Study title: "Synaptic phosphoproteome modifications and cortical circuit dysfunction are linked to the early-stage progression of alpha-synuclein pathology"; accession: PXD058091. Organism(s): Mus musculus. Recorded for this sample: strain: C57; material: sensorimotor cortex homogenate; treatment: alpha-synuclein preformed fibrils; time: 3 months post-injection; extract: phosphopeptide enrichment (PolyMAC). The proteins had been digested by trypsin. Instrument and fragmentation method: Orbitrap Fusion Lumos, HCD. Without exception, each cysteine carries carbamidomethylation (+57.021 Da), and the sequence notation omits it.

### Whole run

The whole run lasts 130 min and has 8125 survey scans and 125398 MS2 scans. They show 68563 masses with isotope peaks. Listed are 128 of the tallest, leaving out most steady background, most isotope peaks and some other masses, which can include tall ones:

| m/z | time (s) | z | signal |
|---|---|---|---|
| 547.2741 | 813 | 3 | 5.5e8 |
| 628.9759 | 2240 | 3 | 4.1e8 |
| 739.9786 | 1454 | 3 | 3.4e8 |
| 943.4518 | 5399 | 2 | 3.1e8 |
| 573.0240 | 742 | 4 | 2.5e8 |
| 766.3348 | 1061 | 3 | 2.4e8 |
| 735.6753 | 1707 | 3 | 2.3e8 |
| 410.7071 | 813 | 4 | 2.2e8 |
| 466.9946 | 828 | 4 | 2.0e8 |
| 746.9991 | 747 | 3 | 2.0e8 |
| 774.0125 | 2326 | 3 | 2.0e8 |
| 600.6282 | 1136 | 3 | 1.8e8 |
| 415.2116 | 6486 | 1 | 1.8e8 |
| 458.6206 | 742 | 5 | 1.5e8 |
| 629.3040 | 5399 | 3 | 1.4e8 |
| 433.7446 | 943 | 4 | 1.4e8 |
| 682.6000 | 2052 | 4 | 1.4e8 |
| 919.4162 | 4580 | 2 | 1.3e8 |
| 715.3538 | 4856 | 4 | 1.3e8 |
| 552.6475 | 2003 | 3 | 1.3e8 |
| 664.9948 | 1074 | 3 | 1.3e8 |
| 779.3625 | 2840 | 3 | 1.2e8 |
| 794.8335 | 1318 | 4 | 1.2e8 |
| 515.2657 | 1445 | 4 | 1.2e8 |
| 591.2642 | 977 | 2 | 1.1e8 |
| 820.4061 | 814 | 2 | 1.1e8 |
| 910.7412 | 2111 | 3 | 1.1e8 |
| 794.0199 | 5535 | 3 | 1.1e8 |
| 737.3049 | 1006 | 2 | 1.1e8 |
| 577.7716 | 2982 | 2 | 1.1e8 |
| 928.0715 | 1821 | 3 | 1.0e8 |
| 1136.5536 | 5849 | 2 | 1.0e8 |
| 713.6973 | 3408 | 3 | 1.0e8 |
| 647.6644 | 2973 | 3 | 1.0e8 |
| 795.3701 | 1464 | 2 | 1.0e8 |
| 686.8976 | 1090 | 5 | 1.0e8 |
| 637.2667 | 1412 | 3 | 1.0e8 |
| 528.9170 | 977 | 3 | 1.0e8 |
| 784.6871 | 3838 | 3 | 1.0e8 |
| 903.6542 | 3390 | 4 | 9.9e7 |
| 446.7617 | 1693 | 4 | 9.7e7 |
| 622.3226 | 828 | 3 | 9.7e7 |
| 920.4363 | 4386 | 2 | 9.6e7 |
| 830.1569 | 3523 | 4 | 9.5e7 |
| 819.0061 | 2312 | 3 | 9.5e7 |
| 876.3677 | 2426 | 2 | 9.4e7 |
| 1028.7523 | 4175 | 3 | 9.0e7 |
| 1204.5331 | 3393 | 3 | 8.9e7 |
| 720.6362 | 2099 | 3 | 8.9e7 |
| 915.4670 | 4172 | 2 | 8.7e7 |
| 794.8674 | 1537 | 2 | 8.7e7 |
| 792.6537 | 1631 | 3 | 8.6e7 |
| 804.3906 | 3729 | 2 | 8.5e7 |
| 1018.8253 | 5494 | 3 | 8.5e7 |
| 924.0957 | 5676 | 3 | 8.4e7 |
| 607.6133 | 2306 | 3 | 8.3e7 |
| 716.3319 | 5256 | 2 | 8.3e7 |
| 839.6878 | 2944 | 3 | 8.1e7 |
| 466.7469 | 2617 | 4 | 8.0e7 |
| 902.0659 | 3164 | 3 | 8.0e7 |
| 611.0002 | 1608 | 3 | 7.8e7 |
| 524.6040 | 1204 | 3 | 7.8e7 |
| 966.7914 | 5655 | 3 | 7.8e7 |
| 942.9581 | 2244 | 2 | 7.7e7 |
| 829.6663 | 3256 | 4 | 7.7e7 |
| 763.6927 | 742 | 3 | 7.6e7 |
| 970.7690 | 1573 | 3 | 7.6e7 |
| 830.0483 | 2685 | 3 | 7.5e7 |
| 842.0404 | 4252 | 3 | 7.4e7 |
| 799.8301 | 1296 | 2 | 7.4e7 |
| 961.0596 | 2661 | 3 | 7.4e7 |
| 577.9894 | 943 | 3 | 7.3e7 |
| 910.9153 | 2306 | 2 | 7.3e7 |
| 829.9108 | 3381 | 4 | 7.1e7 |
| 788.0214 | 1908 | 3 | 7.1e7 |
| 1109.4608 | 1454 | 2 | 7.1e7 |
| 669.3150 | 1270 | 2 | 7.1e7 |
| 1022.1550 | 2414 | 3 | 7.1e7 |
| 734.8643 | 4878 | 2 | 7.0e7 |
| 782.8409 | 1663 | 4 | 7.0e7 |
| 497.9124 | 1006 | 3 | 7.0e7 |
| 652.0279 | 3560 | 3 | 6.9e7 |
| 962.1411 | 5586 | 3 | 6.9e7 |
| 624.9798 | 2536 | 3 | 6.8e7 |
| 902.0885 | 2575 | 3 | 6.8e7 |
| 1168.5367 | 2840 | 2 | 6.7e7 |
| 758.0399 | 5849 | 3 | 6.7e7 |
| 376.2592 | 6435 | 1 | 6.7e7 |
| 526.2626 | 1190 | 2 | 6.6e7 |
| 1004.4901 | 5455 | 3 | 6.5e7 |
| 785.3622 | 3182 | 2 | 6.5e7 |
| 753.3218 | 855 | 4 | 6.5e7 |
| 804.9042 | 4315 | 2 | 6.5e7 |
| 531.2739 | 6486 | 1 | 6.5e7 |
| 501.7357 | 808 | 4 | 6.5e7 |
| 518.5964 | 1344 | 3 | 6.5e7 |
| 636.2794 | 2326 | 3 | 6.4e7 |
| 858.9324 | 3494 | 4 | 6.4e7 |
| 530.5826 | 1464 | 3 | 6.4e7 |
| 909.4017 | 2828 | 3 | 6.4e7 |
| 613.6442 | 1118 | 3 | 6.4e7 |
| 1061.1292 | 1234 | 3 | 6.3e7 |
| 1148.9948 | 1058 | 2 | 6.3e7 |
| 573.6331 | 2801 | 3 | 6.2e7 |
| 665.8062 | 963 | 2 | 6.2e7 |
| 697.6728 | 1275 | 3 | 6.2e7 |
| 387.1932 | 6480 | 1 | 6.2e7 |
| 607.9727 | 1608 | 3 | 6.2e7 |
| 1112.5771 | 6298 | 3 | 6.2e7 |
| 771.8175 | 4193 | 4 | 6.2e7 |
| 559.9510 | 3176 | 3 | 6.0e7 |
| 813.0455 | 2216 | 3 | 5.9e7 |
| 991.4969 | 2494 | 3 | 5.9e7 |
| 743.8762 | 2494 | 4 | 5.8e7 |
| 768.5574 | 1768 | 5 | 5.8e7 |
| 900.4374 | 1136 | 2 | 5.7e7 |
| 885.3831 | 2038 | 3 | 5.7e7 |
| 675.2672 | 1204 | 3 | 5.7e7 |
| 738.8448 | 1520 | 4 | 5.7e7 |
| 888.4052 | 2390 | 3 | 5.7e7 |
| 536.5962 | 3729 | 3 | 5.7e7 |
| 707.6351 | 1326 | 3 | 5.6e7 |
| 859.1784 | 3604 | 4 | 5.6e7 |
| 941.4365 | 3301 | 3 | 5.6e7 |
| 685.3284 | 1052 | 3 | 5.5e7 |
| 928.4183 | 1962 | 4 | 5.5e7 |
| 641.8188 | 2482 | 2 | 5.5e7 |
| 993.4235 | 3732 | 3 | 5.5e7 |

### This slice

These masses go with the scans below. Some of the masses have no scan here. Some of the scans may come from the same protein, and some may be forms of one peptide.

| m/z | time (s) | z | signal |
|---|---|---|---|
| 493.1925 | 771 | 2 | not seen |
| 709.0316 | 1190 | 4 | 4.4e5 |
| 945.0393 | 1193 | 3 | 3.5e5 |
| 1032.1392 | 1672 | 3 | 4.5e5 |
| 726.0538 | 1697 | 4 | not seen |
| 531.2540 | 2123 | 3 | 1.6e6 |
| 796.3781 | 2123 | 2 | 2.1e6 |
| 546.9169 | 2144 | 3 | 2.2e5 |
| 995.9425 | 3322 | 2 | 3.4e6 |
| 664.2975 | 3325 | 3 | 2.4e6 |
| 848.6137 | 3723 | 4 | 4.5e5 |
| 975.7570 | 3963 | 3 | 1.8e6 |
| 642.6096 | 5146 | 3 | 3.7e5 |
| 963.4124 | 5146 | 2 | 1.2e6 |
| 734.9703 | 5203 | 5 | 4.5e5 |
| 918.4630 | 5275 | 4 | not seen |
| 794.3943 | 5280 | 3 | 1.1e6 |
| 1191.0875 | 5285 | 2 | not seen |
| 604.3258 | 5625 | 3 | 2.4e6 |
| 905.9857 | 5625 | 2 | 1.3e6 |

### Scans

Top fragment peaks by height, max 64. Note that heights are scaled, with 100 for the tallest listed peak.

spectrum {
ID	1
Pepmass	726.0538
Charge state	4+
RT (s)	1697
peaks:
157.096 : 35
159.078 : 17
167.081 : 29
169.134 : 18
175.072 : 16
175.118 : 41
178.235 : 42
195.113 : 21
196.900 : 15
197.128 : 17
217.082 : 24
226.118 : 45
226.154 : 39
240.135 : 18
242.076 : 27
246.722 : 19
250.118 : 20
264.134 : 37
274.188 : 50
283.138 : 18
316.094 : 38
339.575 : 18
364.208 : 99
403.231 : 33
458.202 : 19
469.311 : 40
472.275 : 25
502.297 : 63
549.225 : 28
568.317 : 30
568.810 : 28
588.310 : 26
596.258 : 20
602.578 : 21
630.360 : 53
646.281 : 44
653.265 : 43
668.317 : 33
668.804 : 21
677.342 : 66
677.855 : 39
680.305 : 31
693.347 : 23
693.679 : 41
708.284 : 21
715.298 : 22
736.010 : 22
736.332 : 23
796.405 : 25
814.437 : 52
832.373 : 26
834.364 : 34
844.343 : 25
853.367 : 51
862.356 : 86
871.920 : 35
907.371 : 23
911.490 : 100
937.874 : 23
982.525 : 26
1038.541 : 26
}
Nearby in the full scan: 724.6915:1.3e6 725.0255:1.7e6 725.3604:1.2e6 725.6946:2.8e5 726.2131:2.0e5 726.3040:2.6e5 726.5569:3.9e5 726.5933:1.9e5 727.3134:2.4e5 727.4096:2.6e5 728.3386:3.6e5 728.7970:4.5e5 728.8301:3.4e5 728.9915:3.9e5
Sequences that fit:
* SRDESASETS[Phospho]T[Phospho]PSEHSAAPSPQVEVR, 15%
* SRDESASETST[Phospho]PSEHS[Phospho]AAPSPQVEVR, 15%
* SRDESASETST[Phospho]PS[Phospho]EHSAAPSPQVEVR, 15%
* SRDESASETS[Phospho]TPSEHS[Phospho]AAPSPQVEVR, 5%
Localization is not certain.
Source protein: Unconventional myosin-XVIIIa (Myo18a, Q9JMH9), if the peptide is right
Interpreted peaks (best match): 175.118 = y(1) | 240.135 = int AAP | 274.188 = y(2) | 364.208 = y(6)^2+ | 403.231 = y(3) | 502.297 = y(4) | 630.360 = y(5) | 646.281 = b(6) | 715.298 = b(7)-18 | 814.437 = y(7) | 834.364 = a(8) | 844.343 = b(8)-18 | 862.356 = b(8) | 911.490 = y(8) | 982.525 = y(9)

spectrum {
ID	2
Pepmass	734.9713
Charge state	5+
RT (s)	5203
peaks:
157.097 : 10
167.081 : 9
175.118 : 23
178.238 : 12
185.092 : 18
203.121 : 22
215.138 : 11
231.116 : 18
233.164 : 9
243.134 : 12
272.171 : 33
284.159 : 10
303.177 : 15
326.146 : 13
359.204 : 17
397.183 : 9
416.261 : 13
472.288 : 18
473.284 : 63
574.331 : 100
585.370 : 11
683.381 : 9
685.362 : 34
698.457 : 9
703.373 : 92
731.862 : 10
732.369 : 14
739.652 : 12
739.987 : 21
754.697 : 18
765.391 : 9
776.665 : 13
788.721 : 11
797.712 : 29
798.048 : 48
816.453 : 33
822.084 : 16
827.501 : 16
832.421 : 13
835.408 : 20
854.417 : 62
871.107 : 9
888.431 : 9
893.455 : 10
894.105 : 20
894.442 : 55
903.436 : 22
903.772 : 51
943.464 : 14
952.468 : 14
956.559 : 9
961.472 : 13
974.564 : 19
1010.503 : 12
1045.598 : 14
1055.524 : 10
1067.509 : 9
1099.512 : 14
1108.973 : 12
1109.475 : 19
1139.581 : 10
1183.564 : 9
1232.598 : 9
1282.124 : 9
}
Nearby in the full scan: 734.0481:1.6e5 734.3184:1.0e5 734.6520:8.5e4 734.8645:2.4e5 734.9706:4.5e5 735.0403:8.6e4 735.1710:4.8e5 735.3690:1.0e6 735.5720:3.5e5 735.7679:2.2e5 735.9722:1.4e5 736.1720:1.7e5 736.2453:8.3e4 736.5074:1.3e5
Sequences that fit:
* VMLTNIQNRS[Phospho]PKPGPAPHDQELGFFLETGLQR, 80%
* VMLT[Phospho]NIQNRSPKPGPAPHDQELGFFLETGLQR, 15%
Localization is not certain.
Source protein: Tetratricopeptide repeat protein 7B (Ttc7b, E9Q6P5)
Interpreted peaks (best match): 175.118 = y(1) | 203.121 = a(2) | 215.138 = int LT | 231.116 = b(2) | 243.134 = int EL | 303.177 = y(2) | 416.261 = y(3) | 473.284 = y(4) | 574.331 = y(5) | 685.362 = y(6)-18 | 703.373 = y(6) | 731.862 = b(12)^2+ | 732.369 = b(12)^2+ 13C | 754.697 = b(20)^3+ | 797.712 = b(21)^3+ | 798.048 = b(21)^3+ 13C | 816.453 = y(7) | 835.408 = b(22)^3+ | 854.417 = b(23)^3+ | 903.436 = b(24)^3+ | 903.772 = b(24)^3+ 13C | 952.468 = b(25)^3+ | 1067.509 = b(19)^2+

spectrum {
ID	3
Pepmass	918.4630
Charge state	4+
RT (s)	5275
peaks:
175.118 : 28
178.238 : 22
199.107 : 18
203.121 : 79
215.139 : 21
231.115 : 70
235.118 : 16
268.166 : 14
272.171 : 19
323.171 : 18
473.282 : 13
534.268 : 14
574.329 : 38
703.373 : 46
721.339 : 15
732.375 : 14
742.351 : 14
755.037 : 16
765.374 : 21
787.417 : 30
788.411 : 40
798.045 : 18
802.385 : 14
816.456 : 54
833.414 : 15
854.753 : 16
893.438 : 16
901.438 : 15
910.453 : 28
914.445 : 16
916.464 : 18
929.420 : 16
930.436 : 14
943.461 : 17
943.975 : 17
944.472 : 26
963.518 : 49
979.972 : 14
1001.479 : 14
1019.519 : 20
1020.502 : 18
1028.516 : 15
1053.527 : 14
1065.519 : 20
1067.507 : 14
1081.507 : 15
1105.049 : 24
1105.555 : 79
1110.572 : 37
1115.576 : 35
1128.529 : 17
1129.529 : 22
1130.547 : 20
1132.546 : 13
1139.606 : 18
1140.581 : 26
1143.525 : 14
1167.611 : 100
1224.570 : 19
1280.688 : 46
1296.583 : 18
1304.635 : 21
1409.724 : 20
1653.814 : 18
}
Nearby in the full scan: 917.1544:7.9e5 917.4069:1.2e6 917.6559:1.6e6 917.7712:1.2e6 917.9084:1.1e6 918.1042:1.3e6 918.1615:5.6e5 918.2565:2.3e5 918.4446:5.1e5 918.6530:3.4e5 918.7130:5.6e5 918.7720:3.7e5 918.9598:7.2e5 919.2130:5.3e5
Sequences that fit:
* VMLTNIQNRS[Phospho]PKPGPAPHDQELGFFLETGLQR, 75%
* VMLT[Phospho]NIQNRSPKPGPAPHDQELGFFLETGLQR, 15%
Localization is not certain.
Source protein: Tetratricopeptide repeat protein 7B (Ttc7b, E9Q6P5)
Interpreted peaks (best match): 175.118 = y(1) | 203.121 = a(2) | 215.139 = int LT | 231.115 = b(2) | 235.118 = int PH | 323.171 = int PGPA | 473.282 = y(4) | 574.329 = y(5) | 703.373 = y(6) | 816.456 = y(7) | 943.975 = y(16)^2+ | 944.472 = y(16)^2+ 13C | 963.518 = y(8) | 1001.479 = b(18)-17^2+ | 1019.519 = y(18)-17^2+ | 1067.507 = b(19)^2+ | 1105.049 = y(20)^2+ | 1110.572 = y(9) | 1139.606 = b(10)-98 | 1167.611 = y(10) | 1280.688 = y(11) | 1409.724 = y(12)

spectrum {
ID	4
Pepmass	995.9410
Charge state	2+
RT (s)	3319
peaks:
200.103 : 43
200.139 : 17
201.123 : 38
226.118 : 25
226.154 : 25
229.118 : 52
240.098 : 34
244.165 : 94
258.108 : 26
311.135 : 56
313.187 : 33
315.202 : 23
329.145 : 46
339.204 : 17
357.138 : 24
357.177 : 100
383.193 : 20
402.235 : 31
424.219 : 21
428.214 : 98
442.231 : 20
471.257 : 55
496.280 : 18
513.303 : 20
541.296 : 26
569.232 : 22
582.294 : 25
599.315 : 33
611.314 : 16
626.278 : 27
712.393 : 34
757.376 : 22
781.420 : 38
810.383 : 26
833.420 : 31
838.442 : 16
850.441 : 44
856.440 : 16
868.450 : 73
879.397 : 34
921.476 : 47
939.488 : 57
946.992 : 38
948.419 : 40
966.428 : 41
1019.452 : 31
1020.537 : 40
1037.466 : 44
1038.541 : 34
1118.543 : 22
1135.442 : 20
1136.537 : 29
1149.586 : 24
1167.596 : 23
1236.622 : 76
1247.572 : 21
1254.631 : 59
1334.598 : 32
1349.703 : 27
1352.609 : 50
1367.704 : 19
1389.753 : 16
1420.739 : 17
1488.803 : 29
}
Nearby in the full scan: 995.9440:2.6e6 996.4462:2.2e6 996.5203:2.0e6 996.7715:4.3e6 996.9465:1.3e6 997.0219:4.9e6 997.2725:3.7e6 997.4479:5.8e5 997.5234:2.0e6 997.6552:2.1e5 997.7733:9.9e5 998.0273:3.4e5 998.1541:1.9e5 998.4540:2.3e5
Sequences that fit:
* VEQALSEVASS[Phospho]LQS[Phospho]SAPK, 85%
* VEQALSEVASS[Phospho]LQSS[Phospho]APK, 5%
* VEQALSEVAS[Phospho]SLQS[Phospho]SAPK, 5%
Localization is not certain.
Source protein: Tetratricopeptide repeat protein 7B (Ttc7b, E9Q6P5)
Interpreted peaks (best match): 200.103 = int QA | 201.123 = a(2) | 226.154 = y(2)-18 | 229.118 = b(2) | 240.098 = int EQ-18 | 244.165 = y(2) | 258.108 = int EQ | 311.135 = int EQA-18 | 313.187 = int QAL | 315.202 = y(3) | 329.145 = int EQA | 357.177 = b(3) | 402.235 = y(4) | 428.214 = b(4) | 442.231 = int EQAL | 471.257 = y(5)-98 | 513.303 = a(5) | 541.296 = b(5) | 569.232 = y(5) | 599.315 = y(6)-98 | 712.393 = y(7)-98 | 757.376 = b(7) | 856.440 = b(8) | 879.397 = y(8)-98 | 966.428 = y(9)-98 | 1037.466 = y(10)-98 | 1135.442 = y(10) | 1136.537 = y(11)-98 | 1352.609 = y(13)-98

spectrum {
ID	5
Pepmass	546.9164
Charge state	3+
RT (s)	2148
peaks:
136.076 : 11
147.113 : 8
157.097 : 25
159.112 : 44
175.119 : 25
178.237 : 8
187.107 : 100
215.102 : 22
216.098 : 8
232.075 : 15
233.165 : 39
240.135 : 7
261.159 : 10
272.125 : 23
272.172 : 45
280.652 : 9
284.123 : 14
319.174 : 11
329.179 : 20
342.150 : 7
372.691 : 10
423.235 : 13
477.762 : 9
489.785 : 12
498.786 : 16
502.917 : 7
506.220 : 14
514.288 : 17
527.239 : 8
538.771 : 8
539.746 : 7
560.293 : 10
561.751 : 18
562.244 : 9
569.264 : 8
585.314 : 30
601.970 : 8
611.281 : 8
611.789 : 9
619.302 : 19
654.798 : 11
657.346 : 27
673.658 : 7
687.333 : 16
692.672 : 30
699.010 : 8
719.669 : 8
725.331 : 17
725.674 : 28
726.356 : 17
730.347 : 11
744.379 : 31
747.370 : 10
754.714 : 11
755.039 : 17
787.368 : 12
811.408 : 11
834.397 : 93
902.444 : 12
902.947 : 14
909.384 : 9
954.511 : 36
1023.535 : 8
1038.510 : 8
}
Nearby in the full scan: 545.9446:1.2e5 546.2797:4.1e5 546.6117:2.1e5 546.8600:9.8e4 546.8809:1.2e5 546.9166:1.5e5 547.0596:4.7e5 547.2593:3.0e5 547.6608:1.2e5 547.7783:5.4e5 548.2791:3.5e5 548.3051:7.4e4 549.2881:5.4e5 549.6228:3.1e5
Sequences that fit:
* ACLEKQPEPFS[Phospho]PR, 90%
Source protein: Lysosomal-trafficking regulator (Lyst, P97412)
Interpreted peaks: 175.119 = y(1) | 232.075 = b(2) | 272.172 = y(2) | 342.150 = y(5)^2+ | 585.314 = y(5)-98 | 730.347 = b(6) | 811.408 = y(7)-98 | 909.384 = y(7)

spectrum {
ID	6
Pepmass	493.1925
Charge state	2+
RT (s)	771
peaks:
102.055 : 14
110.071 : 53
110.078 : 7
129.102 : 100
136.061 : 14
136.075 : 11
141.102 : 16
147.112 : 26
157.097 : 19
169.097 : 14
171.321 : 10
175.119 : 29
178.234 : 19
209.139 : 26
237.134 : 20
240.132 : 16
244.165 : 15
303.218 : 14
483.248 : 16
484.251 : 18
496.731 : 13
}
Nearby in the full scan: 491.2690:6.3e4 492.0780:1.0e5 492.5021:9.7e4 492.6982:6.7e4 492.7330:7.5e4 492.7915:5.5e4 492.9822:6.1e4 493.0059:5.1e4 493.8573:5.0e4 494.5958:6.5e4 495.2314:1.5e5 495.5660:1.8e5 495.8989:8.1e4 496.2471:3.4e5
Sequences that fit: none found

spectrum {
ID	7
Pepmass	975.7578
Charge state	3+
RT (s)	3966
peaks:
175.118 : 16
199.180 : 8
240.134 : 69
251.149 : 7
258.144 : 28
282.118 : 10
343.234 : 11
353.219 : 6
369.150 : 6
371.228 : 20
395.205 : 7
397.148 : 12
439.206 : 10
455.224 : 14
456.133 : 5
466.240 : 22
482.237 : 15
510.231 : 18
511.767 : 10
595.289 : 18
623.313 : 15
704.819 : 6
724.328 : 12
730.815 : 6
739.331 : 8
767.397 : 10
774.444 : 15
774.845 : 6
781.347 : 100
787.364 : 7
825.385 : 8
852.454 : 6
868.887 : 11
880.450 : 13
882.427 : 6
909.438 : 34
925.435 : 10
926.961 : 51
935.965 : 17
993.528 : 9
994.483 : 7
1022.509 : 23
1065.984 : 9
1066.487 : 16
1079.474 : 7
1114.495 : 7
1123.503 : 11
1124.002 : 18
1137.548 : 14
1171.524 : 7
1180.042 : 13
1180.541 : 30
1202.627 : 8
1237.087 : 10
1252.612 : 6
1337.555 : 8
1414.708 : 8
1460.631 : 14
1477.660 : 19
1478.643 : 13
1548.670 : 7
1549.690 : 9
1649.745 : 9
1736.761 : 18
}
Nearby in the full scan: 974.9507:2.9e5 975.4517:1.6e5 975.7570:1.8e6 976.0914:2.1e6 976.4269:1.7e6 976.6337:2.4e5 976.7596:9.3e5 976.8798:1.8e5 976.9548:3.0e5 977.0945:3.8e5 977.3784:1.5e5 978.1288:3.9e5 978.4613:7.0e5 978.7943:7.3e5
Sequences that fit:
* GSIILDSGHLSTAS[Phospho]S[Phospho]SDDLKGEEGSFR, 30%
* GSIILDSGHLSTAS[Phospho]SS[Phospho]DDLKGEEGSFR, 20%
* GSIILDSGHLS[Phospho]TASS[Phospho]SDDLKGEEGSFR, 15%
* GSIILDSGHLST[Phospho]ASS[Phospho]SDDLKGEEGSFR, 10%
Localization is not certain.
Source protein: Unconventional myosin-XVIIIa (Myo18a, Q9JMH9), if the peptide is right
Interpreted peaks (best match): 175.118 = y(1) | 240.134 = b(3)-18 | 251.149 = int HL | 258.144 = b(3) | 282.118 = int SGH | 343.234 = a(4) | 353.219 = b(4)-18 | 371.228 = b(4) | 395.205 = int SGHL | 397.148 = int DSGH | 455.224 = y(8)^2+ | 466.240 = y(4) | 511.767 = y(9)^2+ | 595.289 = y(5) | 704.819 = y(13)-98^2+ | 724.328 = y(6) | 781.347 = y(7) | 852.454 = a(9) | 880.450 = b(9) | 909.438 = y(8) | 993.528 = b(10) | 1137.548 = y(10)

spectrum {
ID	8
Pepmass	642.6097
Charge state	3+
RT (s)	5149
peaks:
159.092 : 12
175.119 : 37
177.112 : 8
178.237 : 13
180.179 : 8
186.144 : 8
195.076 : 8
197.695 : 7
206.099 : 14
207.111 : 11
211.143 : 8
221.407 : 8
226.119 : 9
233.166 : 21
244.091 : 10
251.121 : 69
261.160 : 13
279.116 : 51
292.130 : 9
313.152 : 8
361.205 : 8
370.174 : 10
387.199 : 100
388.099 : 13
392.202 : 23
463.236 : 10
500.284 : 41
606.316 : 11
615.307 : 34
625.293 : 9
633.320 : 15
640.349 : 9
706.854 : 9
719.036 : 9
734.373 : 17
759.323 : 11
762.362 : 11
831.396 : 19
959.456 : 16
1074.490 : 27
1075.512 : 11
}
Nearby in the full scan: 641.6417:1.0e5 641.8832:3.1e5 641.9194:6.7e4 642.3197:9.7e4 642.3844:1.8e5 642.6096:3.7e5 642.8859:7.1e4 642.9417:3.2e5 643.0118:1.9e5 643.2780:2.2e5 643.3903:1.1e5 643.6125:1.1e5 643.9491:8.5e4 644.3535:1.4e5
Sequences that fit:
* MFLAYQDQS[Phospho]FDIPDR, 99%
Source protein: Lysosomal-trafficking regulator (Lyst, P97412)
Interpreted peaks: 175.119 = y(1) | 211.143 = int IP | 233.166 = int FL-28 | 244.091 = int QD | 251.121 = a(2) | 261.160 = int FL | 279.116 = b(2) | 292.130 = int YQ | 370.174 = y(3)-17 | 387.199 = y(3) | 392.202 = b(3) | 463.236 = b(4) | 500.284 = y(4) | 615.307 = y(5) | 831.396 = y(7)-98 | 959.456 = y(8)-98 | 1074.490 = y(9)-98

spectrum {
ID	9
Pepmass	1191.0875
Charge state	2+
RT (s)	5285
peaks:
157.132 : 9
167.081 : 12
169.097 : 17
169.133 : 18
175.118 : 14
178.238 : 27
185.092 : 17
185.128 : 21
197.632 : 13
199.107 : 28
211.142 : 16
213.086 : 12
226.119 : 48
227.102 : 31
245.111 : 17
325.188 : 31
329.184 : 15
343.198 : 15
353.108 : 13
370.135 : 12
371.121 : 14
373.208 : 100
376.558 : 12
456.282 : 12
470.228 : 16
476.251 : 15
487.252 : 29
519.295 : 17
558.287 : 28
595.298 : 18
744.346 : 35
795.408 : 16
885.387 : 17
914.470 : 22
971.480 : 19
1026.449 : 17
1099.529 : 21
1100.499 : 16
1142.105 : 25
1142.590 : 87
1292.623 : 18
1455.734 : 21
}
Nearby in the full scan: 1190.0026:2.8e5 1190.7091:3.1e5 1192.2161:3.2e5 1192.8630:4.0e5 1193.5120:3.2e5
Sequences that fit:
* LAASLGFS[Phospho]VDKLQNIADANPEK, 85%
Source protein: Lysosomal-trafficking regulator (Lyst, P97412)
Interpreted peaks: 157.132 = a(2) | 185.128 = b(2) | 199.107 = int PE-28 | 227.102 = int PE | 325.188 = b(4)-18 | 329.184 = int ASLG | 343.198 = b(4) | 373.208 = y(3) | 456.282 = b(5) | 470.228 = y(4)-17 | 487.252 = y(4) | 558.287 = y(5) | 744.346 = y(7) | 914.470 = y(17)-98^2+ | 971.480 = y(9) | 1099.529 = y(10) | 1142.105 = p-98^2+ | 1455.734 = y(13)

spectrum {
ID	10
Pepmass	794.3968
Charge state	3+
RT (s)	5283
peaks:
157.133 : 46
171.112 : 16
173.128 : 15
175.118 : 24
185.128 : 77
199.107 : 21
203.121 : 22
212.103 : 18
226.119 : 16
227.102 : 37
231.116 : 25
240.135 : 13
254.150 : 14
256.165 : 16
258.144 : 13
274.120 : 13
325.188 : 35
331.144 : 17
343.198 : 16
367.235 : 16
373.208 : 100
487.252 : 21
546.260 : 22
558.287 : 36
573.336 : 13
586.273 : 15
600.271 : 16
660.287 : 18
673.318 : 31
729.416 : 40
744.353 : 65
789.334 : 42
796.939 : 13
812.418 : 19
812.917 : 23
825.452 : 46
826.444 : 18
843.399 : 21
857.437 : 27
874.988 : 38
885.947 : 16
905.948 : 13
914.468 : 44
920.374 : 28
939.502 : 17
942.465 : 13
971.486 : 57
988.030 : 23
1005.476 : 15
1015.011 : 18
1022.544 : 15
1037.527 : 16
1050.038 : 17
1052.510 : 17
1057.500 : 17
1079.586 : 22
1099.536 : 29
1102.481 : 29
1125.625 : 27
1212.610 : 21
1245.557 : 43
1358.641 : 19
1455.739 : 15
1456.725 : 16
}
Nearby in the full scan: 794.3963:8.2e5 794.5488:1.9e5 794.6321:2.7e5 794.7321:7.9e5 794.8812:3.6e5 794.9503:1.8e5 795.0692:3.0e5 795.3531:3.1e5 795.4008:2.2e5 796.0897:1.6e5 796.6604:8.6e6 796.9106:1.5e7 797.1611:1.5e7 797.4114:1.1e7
The same neutral mass as scan 9, in a different charge state and at about the same time. Recurring here: that scan's b(4), y(3), y(4), y(5), y(7), y(9), y(10) and y(13).
Sequences that fit:
* LAASLGFS[Phospho]VDKLQNIADANPEK, 99%
Source protein: Lysosomal-trafficking regulator (Lyst, P97412)
Interpreted peaks: 157.133 = a(2) | 171.112 = int LG | 185.128 = b(2) | 199.107 = int PE-28 | 212.103 = int NP | 227.102 = int PE | 256.165 = b(3) | 258.144 = y(2)-18 | 325.188 = b(4)-18 | 343.198 = b(4) | 373.208 = y(3) | 487.252 = y(4) | 558.287 = y(5) | 673.318 = y(6) | 744.353 = y(7) | 812.418 = y(15)-98^2+ | 812.917 = y(15)-98^2+ 13C | 857.437 = y(8) | 885.947 = y(16)-98^2+ | 914.468 = y(17)-98^2+ | 971.486 = y(9) | 1050.038 = y(20)-98^2+ | 1099.536 = y(10) | 1212.610 = y(11) | 1455.739 = y(13)

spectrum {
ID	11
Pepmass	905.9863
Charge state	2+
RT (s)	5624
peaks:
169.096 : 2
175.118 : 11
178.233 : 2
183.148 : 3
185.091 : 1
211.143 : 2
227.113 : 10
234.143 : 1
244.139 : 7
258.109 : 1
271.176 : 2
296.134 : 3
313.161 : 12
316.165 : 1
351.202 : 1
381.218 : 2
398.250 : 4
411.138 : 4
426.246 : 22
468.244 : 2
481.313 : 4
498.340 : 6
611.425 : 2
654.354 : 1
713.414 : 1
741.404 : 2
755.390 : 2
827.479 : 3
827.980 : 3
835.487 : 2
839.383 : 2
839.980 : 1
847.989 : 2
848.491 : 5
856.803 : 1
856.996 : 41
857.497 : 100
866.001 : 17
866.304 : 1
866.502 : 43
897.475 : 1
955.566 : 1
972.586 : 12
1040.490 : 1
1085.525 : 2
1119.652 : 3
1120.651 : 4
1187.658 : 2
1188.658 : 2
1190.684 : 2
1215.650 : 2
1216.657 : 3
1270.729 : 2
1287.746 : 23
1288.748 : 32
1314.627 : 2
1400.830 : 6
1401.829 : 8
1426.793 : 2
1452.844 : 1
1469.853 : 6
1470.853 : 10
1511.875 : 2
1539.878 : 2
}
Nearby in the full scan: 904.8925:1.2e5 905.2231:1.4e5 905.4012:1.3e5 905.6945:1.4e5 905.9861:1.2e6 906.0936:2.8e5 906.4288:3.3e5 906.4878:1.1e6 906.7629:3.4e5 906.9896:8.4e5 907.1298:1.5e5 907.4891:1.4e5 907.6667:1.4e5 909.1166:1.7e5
Sequences that fit:
* SRS[Phospho]LPAFPTYLPLIR, 99%
Source protein: Lysosomal-trafficking regulator (Lyst, P97412)
Interpreted peaks: 175.118 = y(1) | 227.113 = b(2)-17 | 244.139 = b(2) | 271.176 = y(2)-17 | 313.161 = b(3)-98 | 316.165 = int PAF | 411.138 = b(3) | 426.246 = b(4)-98 | 481.313 = y(4)-17 | 498.340 = y(4) | 611.425 = y(5) | 741.404 = b(7)-98 | 839.383 = b(7) | 856.996 = p-98^2+ | 897.475 = p-17^2+ | 955.566 = y(8)-17 | 972.586 = y(8) | 1119.652 = y(9) | 1120.651 = y(9) 13C | 1190.684 = y(10) | 1215.650 = b(11)-98 | 1216.657 = b(11)-98 13C | 1270.729 = y(11)-17 | 1287.746 = y(11) | 1288.748 = y(11) 13C | 1400.830 = y(12) | 1401.829 = y(12) 13C | 1469.853 = y(13)-98 | 1470.853 = y(13)-98 13C

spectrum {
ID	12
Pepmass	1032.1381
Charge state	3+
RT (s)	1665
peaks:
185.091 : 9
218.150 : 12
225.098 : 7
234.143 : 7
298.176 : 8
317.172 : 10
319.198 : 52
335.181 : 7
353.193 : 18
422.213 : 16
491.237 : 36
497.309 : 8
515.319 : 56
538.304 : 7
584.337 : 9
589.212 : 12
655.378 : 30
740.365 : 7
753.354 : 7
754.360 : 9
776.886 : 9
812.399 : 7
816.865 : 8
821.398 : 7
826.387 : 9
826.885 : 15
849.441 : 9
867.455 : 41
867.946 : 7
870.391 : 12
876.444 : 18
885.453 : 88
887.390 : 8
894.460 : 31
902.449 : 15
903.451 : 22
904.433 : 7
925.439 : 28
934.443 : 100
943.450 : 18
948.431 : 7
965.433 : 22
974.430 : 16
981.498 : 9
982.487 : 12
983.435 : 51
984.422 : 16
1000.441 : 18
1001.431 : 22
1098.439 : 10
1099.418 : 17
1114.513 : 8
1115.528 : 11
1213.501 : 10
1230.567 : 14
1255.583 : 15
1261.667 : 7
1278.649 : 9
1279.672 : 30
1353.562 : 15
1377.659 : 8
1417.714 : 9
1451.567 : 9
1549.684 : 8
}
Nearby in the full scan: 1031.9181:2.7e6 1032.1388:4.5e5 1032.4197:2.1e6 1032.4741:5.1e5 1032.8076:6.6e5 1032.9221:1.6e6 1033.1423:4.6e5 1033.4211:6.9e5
Sequences that fit:
* S[Phospho]PVGKSPPATGSAYGSSQKEESAASGGAAYSK, 40%
* SPVGKS[Phospho]PPATGSAYGSSQKEESAASGGAAYSK, 15%
Localization is not certain.
Source protein: Thyroid hormone receptor-associated protein 3 (Thrap3, Q569Z6), if the peptide is right
Interpreted peaks (best match): 234.143 = y(2) | 538.304 = b(6)-98 | 740.365 = y(8) | 821.398 = b(18)-98^2+ | 870.391 = b(18)^2+ | 885.453 = b(19)-98^2+ | 925.439 = b(19)-18^2+ | 934.443 = b(19)^2+

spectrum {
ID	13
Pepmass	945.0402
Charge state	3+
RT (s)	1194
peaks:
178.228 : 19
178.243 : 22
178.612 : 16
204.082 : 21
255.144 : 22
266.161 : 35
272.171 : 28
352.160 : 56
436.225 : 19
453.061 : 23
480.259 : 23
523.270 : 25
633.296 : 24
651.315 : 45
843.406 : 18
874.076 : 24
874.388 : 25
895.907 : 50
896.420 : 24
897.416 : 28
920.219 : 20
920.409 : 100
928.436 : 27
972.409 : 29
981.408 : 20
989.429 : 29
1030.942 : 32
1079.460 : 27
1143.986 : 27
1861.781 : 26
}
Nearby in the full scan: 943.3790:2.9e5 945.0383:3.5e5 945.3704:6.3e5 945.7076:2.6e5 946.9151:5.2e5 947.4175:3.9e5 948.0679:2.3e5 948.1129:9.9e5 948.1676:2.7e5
Sequences that fit:
* VDHKDVGTEPRS[Phospho]DDDS[Phospho]PGDESYPR, 60%
* VDHKDVGT[Phospho]EPRSDDDS[Phospho]PGDESYPR, 30%
Localization is not certain.
Source protein: Lysosomal-trafficking regulator (Lyst, P97412)
Interpreted peaks (best match): 255.144 = y(2)-17 | 272.171 = y(2) | 352.160 = b(3) | 480.259 = b(4) | 633.296 = y(5)-18 | 651.315 = y(5) | 920.409 = y(8) | 989.429 = y(9)-98

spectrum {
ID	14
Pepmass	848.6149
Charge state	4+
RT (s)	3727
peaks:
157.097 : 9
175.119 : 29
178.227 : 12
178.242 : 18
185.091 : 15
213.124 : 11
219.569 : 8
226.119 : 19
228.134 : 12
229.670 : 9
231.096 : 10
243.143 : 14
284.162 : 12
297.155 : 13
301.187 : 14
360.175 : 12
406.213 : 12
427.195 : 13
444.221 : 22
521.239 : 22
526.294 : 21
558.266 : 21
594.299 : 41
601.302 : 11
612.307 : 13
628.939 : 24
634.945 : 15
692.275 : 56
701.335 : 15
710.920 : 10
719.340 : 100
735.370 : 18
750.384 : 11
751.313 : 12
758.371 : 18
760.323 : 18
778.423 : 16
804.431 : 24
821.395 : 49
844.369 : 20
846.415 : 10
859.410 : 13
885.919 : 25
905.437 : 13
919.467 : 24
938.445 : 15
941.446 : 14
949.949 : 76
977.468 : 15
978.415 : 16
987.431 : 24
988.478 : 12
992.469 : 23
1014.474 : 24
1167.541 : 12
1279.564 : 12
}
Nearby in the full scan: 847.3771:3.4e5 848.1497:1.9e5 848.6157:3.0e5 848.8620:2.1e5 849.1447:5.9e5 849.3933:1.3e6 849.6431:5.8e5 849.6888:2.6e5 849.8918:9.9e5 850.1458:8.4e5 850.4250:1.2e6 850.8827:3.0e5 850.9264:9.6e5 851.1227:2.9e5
Sequences that fit:
* NKPSVLEDS[Phospho]S[Phospho]FEGAEGDRPEVTESINPGDR, 35%
* NKPS[Phospho]VLEDS[Phospho]SFEGAEGDRPEVTESINPGDR, 30%
* NKPS[Phospho]VLEDSS[Phospho]FEGAEGDRPEVTESINPGDR, 25%
Localization is not certain.
Source protein: Lysosomal-trafficking regulator (Lyst, P97412)
Interpreted peaks (best match): 175.119 = y(1) | 226.119 = b(2)-17 | 243.143 = b(2) | 284.162 = int PSV | 427.195 = y(4)-17 | 444.221 = y(4) | 526.294 = b(5) | 558.266 = y(5) | 735.370 = y(13)^2+ | 758.371 = y(7) | 821.395 = y(15)^2+ | 844.369 = p-17^4+ | 885.919 = y(16)^2+ | 941.446 = y(18)-17^2+ | 949.949 = y(18)^2+ | 988.478 = y(9) | 1014.474 = y(19)^2+

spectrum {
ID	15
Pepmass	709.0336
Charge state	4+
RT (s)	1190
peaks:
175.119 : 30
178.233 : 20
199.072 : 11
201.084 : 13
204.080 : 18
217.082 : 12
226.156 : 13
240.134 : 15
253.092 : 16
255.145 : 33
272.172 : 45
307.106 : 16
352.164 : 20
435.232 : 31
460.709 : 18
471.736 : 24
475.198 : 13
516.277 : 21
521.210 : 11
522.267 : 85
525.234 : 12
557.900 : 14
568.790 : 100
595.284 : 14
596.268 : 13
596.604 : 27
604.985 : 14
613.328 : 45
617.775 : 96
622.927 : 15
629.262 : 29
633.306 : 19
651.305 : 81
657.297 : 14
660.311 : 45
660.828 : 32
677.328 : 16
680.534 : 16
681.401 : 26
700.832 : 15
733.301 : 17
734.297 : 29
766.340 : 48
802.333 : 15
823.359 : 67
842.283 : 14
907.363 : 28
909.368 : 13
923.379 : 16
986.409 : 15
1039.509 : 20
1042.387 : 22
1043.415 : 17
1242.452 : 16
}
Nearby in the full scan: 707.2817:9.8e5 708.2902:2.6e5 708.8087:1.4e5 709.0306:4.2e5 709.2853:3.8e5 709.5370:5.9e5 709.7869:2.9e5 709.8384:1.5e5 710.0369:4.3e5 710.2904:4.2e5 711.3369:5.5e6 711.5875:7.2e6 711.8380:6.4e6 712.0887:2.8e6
Sequences that fit:
* VDHKDVGTEPRS[Phospho]DDDS[Phospho]PGDESYPR, 45%
* VDHKDVGT[Phospho]EPRSDDDS[Phospho]PGDESYPR, 30%
* VDHKDVGT[Phospho]EPRS[Phospho]DDDSPGDESYPR, 15%
Localization is not certain.
Source protein: Lysosomal-trafficking regulator (Lyst, P97412)
Interpreted peaks (best match): 175.119 = y(1) | 255.145 = y(2)-17 | 272.172 = y(2) | 352.164 = b(3) | 435.232 = y(3) | 460.709 = y(8)^2+ | 522.267 = y(4) | 595.284 = b(5) | 633.306 = y(5)-18 | 651.305 = y(5) | 677.328 = b(6)-17 | 766.340 = y(6) | 823.359 = y(7)

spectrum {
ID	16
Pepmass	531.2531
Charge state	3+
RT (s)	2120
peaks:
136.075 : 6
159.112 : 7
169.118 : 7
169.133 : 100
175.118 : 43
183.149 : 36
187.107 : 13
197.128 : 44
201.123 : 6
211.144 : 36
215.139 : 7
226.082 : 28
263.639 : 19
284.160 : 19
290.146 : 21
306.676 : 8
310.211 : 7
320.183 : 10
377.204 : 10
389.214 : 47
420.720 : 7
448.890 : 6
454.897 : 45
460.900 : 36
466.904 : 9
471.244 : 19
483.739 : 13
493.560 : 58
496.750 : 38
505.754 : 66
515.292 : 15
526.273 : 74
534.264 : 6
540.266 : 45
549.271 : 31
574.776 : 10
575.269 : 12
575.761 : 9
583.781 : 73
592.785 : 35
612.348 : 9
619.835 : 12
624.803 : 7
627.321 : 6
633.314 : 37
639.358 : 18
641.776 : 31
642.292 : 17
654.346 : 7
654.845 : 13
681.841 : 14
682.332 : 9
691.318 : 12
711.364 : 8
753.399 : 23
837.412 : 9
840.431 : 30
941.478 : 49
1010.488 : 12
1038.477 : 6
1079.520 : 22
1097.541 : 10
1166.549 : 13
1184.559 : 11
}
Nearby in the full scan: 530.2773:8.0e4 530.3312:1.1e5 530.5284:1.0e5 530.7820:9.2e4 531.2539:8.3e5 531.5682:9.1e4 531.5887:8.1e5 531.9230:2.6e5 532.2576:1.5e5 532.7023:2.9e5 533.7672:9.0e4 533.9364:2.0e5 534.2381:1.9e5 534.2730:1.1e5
Sequences that fit:
* LPVSSS[Phospho]TSNLHVDR, 90%
* LPVSS[Phospho]STSNLHVDR, 5%
Localization is not certain.
Source protein: Tetratricopeptide repeat protein 7B (Ttc7b, E9Q6P5)
Interpreted peaks (best match): 159.112 = int VS-28 | 169.133 = int PV-28 | 175.118 = y(1) | 183.149 = a(2) | 187.107 = int VS | 197.128 = int PV | 211.144 = b(2) | 263.639 = y(4)^2+ | 284.160 = int PVS | 290.146 = y(2) | 310.211 = b(3) | 320.183 = y(5)^2+ | 377.204 = y(6)^2+ | 389.214 = y(3) | 420.720 = y(7)^2+ | 471.244 = y(8)^2+ | 493.560 = y(13)^3+ | 505.754 = y(9)-98^2+ | 526.273 = y(4) | 549.271 = y(10)-98^2+ | 592.785 = y(11)-98^2+ | 639.358 = y(5) | 641.776 = y(11)^2+ | 654.346 = b(7)-98 | 753.399 = y(6) | 840.431 = y(7) | 941.478 = y(8) | 1010.488 = y(9)-98 | 1097.541 = y(10)-98 | 1184.559 = y(11)-98

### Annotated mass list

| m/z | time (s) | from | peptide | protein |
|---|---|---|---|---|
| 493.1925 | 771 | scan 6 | unassigned | - |
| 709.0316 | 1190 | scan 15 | VDHKDVGTEPRS[Phospho]DDDS[Phospho]PGDESYPR (site uncertain) | Lyst |
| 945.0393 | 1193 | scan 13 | VDHKDVGTEPRS[Phospho]DDDS[Phospho]PGDESYPR (site uncertain) | Lyst |
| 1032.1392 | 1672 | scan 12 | S[Phospho]PVGKSPPATGSAYGSSQKEESAASGGAAYSK (only a guess) | Thrap3, if the peptide is right |
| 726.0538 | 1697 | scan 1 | SRDESASETS[Phospho]T[Phospho]PSEHSAAPSPQVEVR (only a guess) | Myo18a, if the peptide is right |
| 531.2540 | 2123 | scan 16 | LPVSSS[Phospho]TSNLHVDR (site uncertain) | Ttc7b |
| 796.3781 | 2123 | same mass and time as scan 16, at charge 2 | LPVSSS[Phospho]TSNLHVDR (site uncertain) | Ttc7b |
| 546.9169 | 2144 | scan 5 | ACLEKQPEPFS[Phospho]PR | Lyst |
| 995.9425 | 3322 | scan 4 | VEQALSEVASS[Phospho]LQS[Phospho]SAPK (site uncertain) | Ttc7b |
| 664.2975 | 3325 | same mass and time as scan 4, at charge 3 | VEQALSEVASS[Phospho]LQS[Phospho]SAPK (site uncertain) | Ttc7b |
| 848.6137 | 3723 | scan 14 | NKPSVLEDS[Phospho]S[Phospho]FEGAEGDRPEVTESINPGDR (site uncertain) | Lyst |
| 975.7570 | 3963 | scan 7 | GSIILDSGHLSTAS[Phospho]S[Phospho]SDDLKGEEGSFR (only a guess) | Myo18a, if the peptide is right |
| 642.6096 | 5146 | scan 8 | MFLAYQDQS[Phospho]FDIPDR | Lyst |
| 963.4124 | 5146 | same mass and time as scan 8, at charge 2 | MFLAYQDQS[Phospho]FDIPDR | Lyst |
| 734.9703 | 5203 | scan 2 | VMLTNIQNRS[Phospho]PKPGPAPHDQELGFFLETGLQR (site uncertain) | Ttc7b |
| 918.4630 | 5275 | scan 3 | VMLTNIQNRS[Phospho]PKPGPAPHDQELGFFLETGLQR (site uncertain) | Ttc7b |
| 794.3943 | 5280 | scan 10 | LAASLGFS[Phospho]VDKLQNIADANPEK | Lyst |
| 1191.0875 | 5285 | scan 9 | LAASLGFS[Phospho]VDKLQNIADANPEK | Lyst |
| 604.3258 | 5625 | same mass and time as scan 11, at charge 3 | SRS[Phospho]LPAFPTYLPLIR | Lyst |
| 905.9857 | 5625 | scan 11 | SRS[Phospho]LPAFPTYLPLIR | Lyst |

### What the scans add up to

- Scans 2, 3, 4 and 16: 3 peptides of Tetratricopeptide repeat protein 7B (Ttc7b, E9Q6P5). These scans cover residues 155-168, 193-224 and 668-685 of its 843 residues.
- Scans 5, 8, 9, 10, 11, 13, 14 and 15: 6 peptides of Lysosomal-trafficking regulator (Lyst, P97412). These scans cover residues 365-377, 1495-1524, 2097-2111, 2115-2136, 2192-2215 and 3243-3257 of its 3788 residues.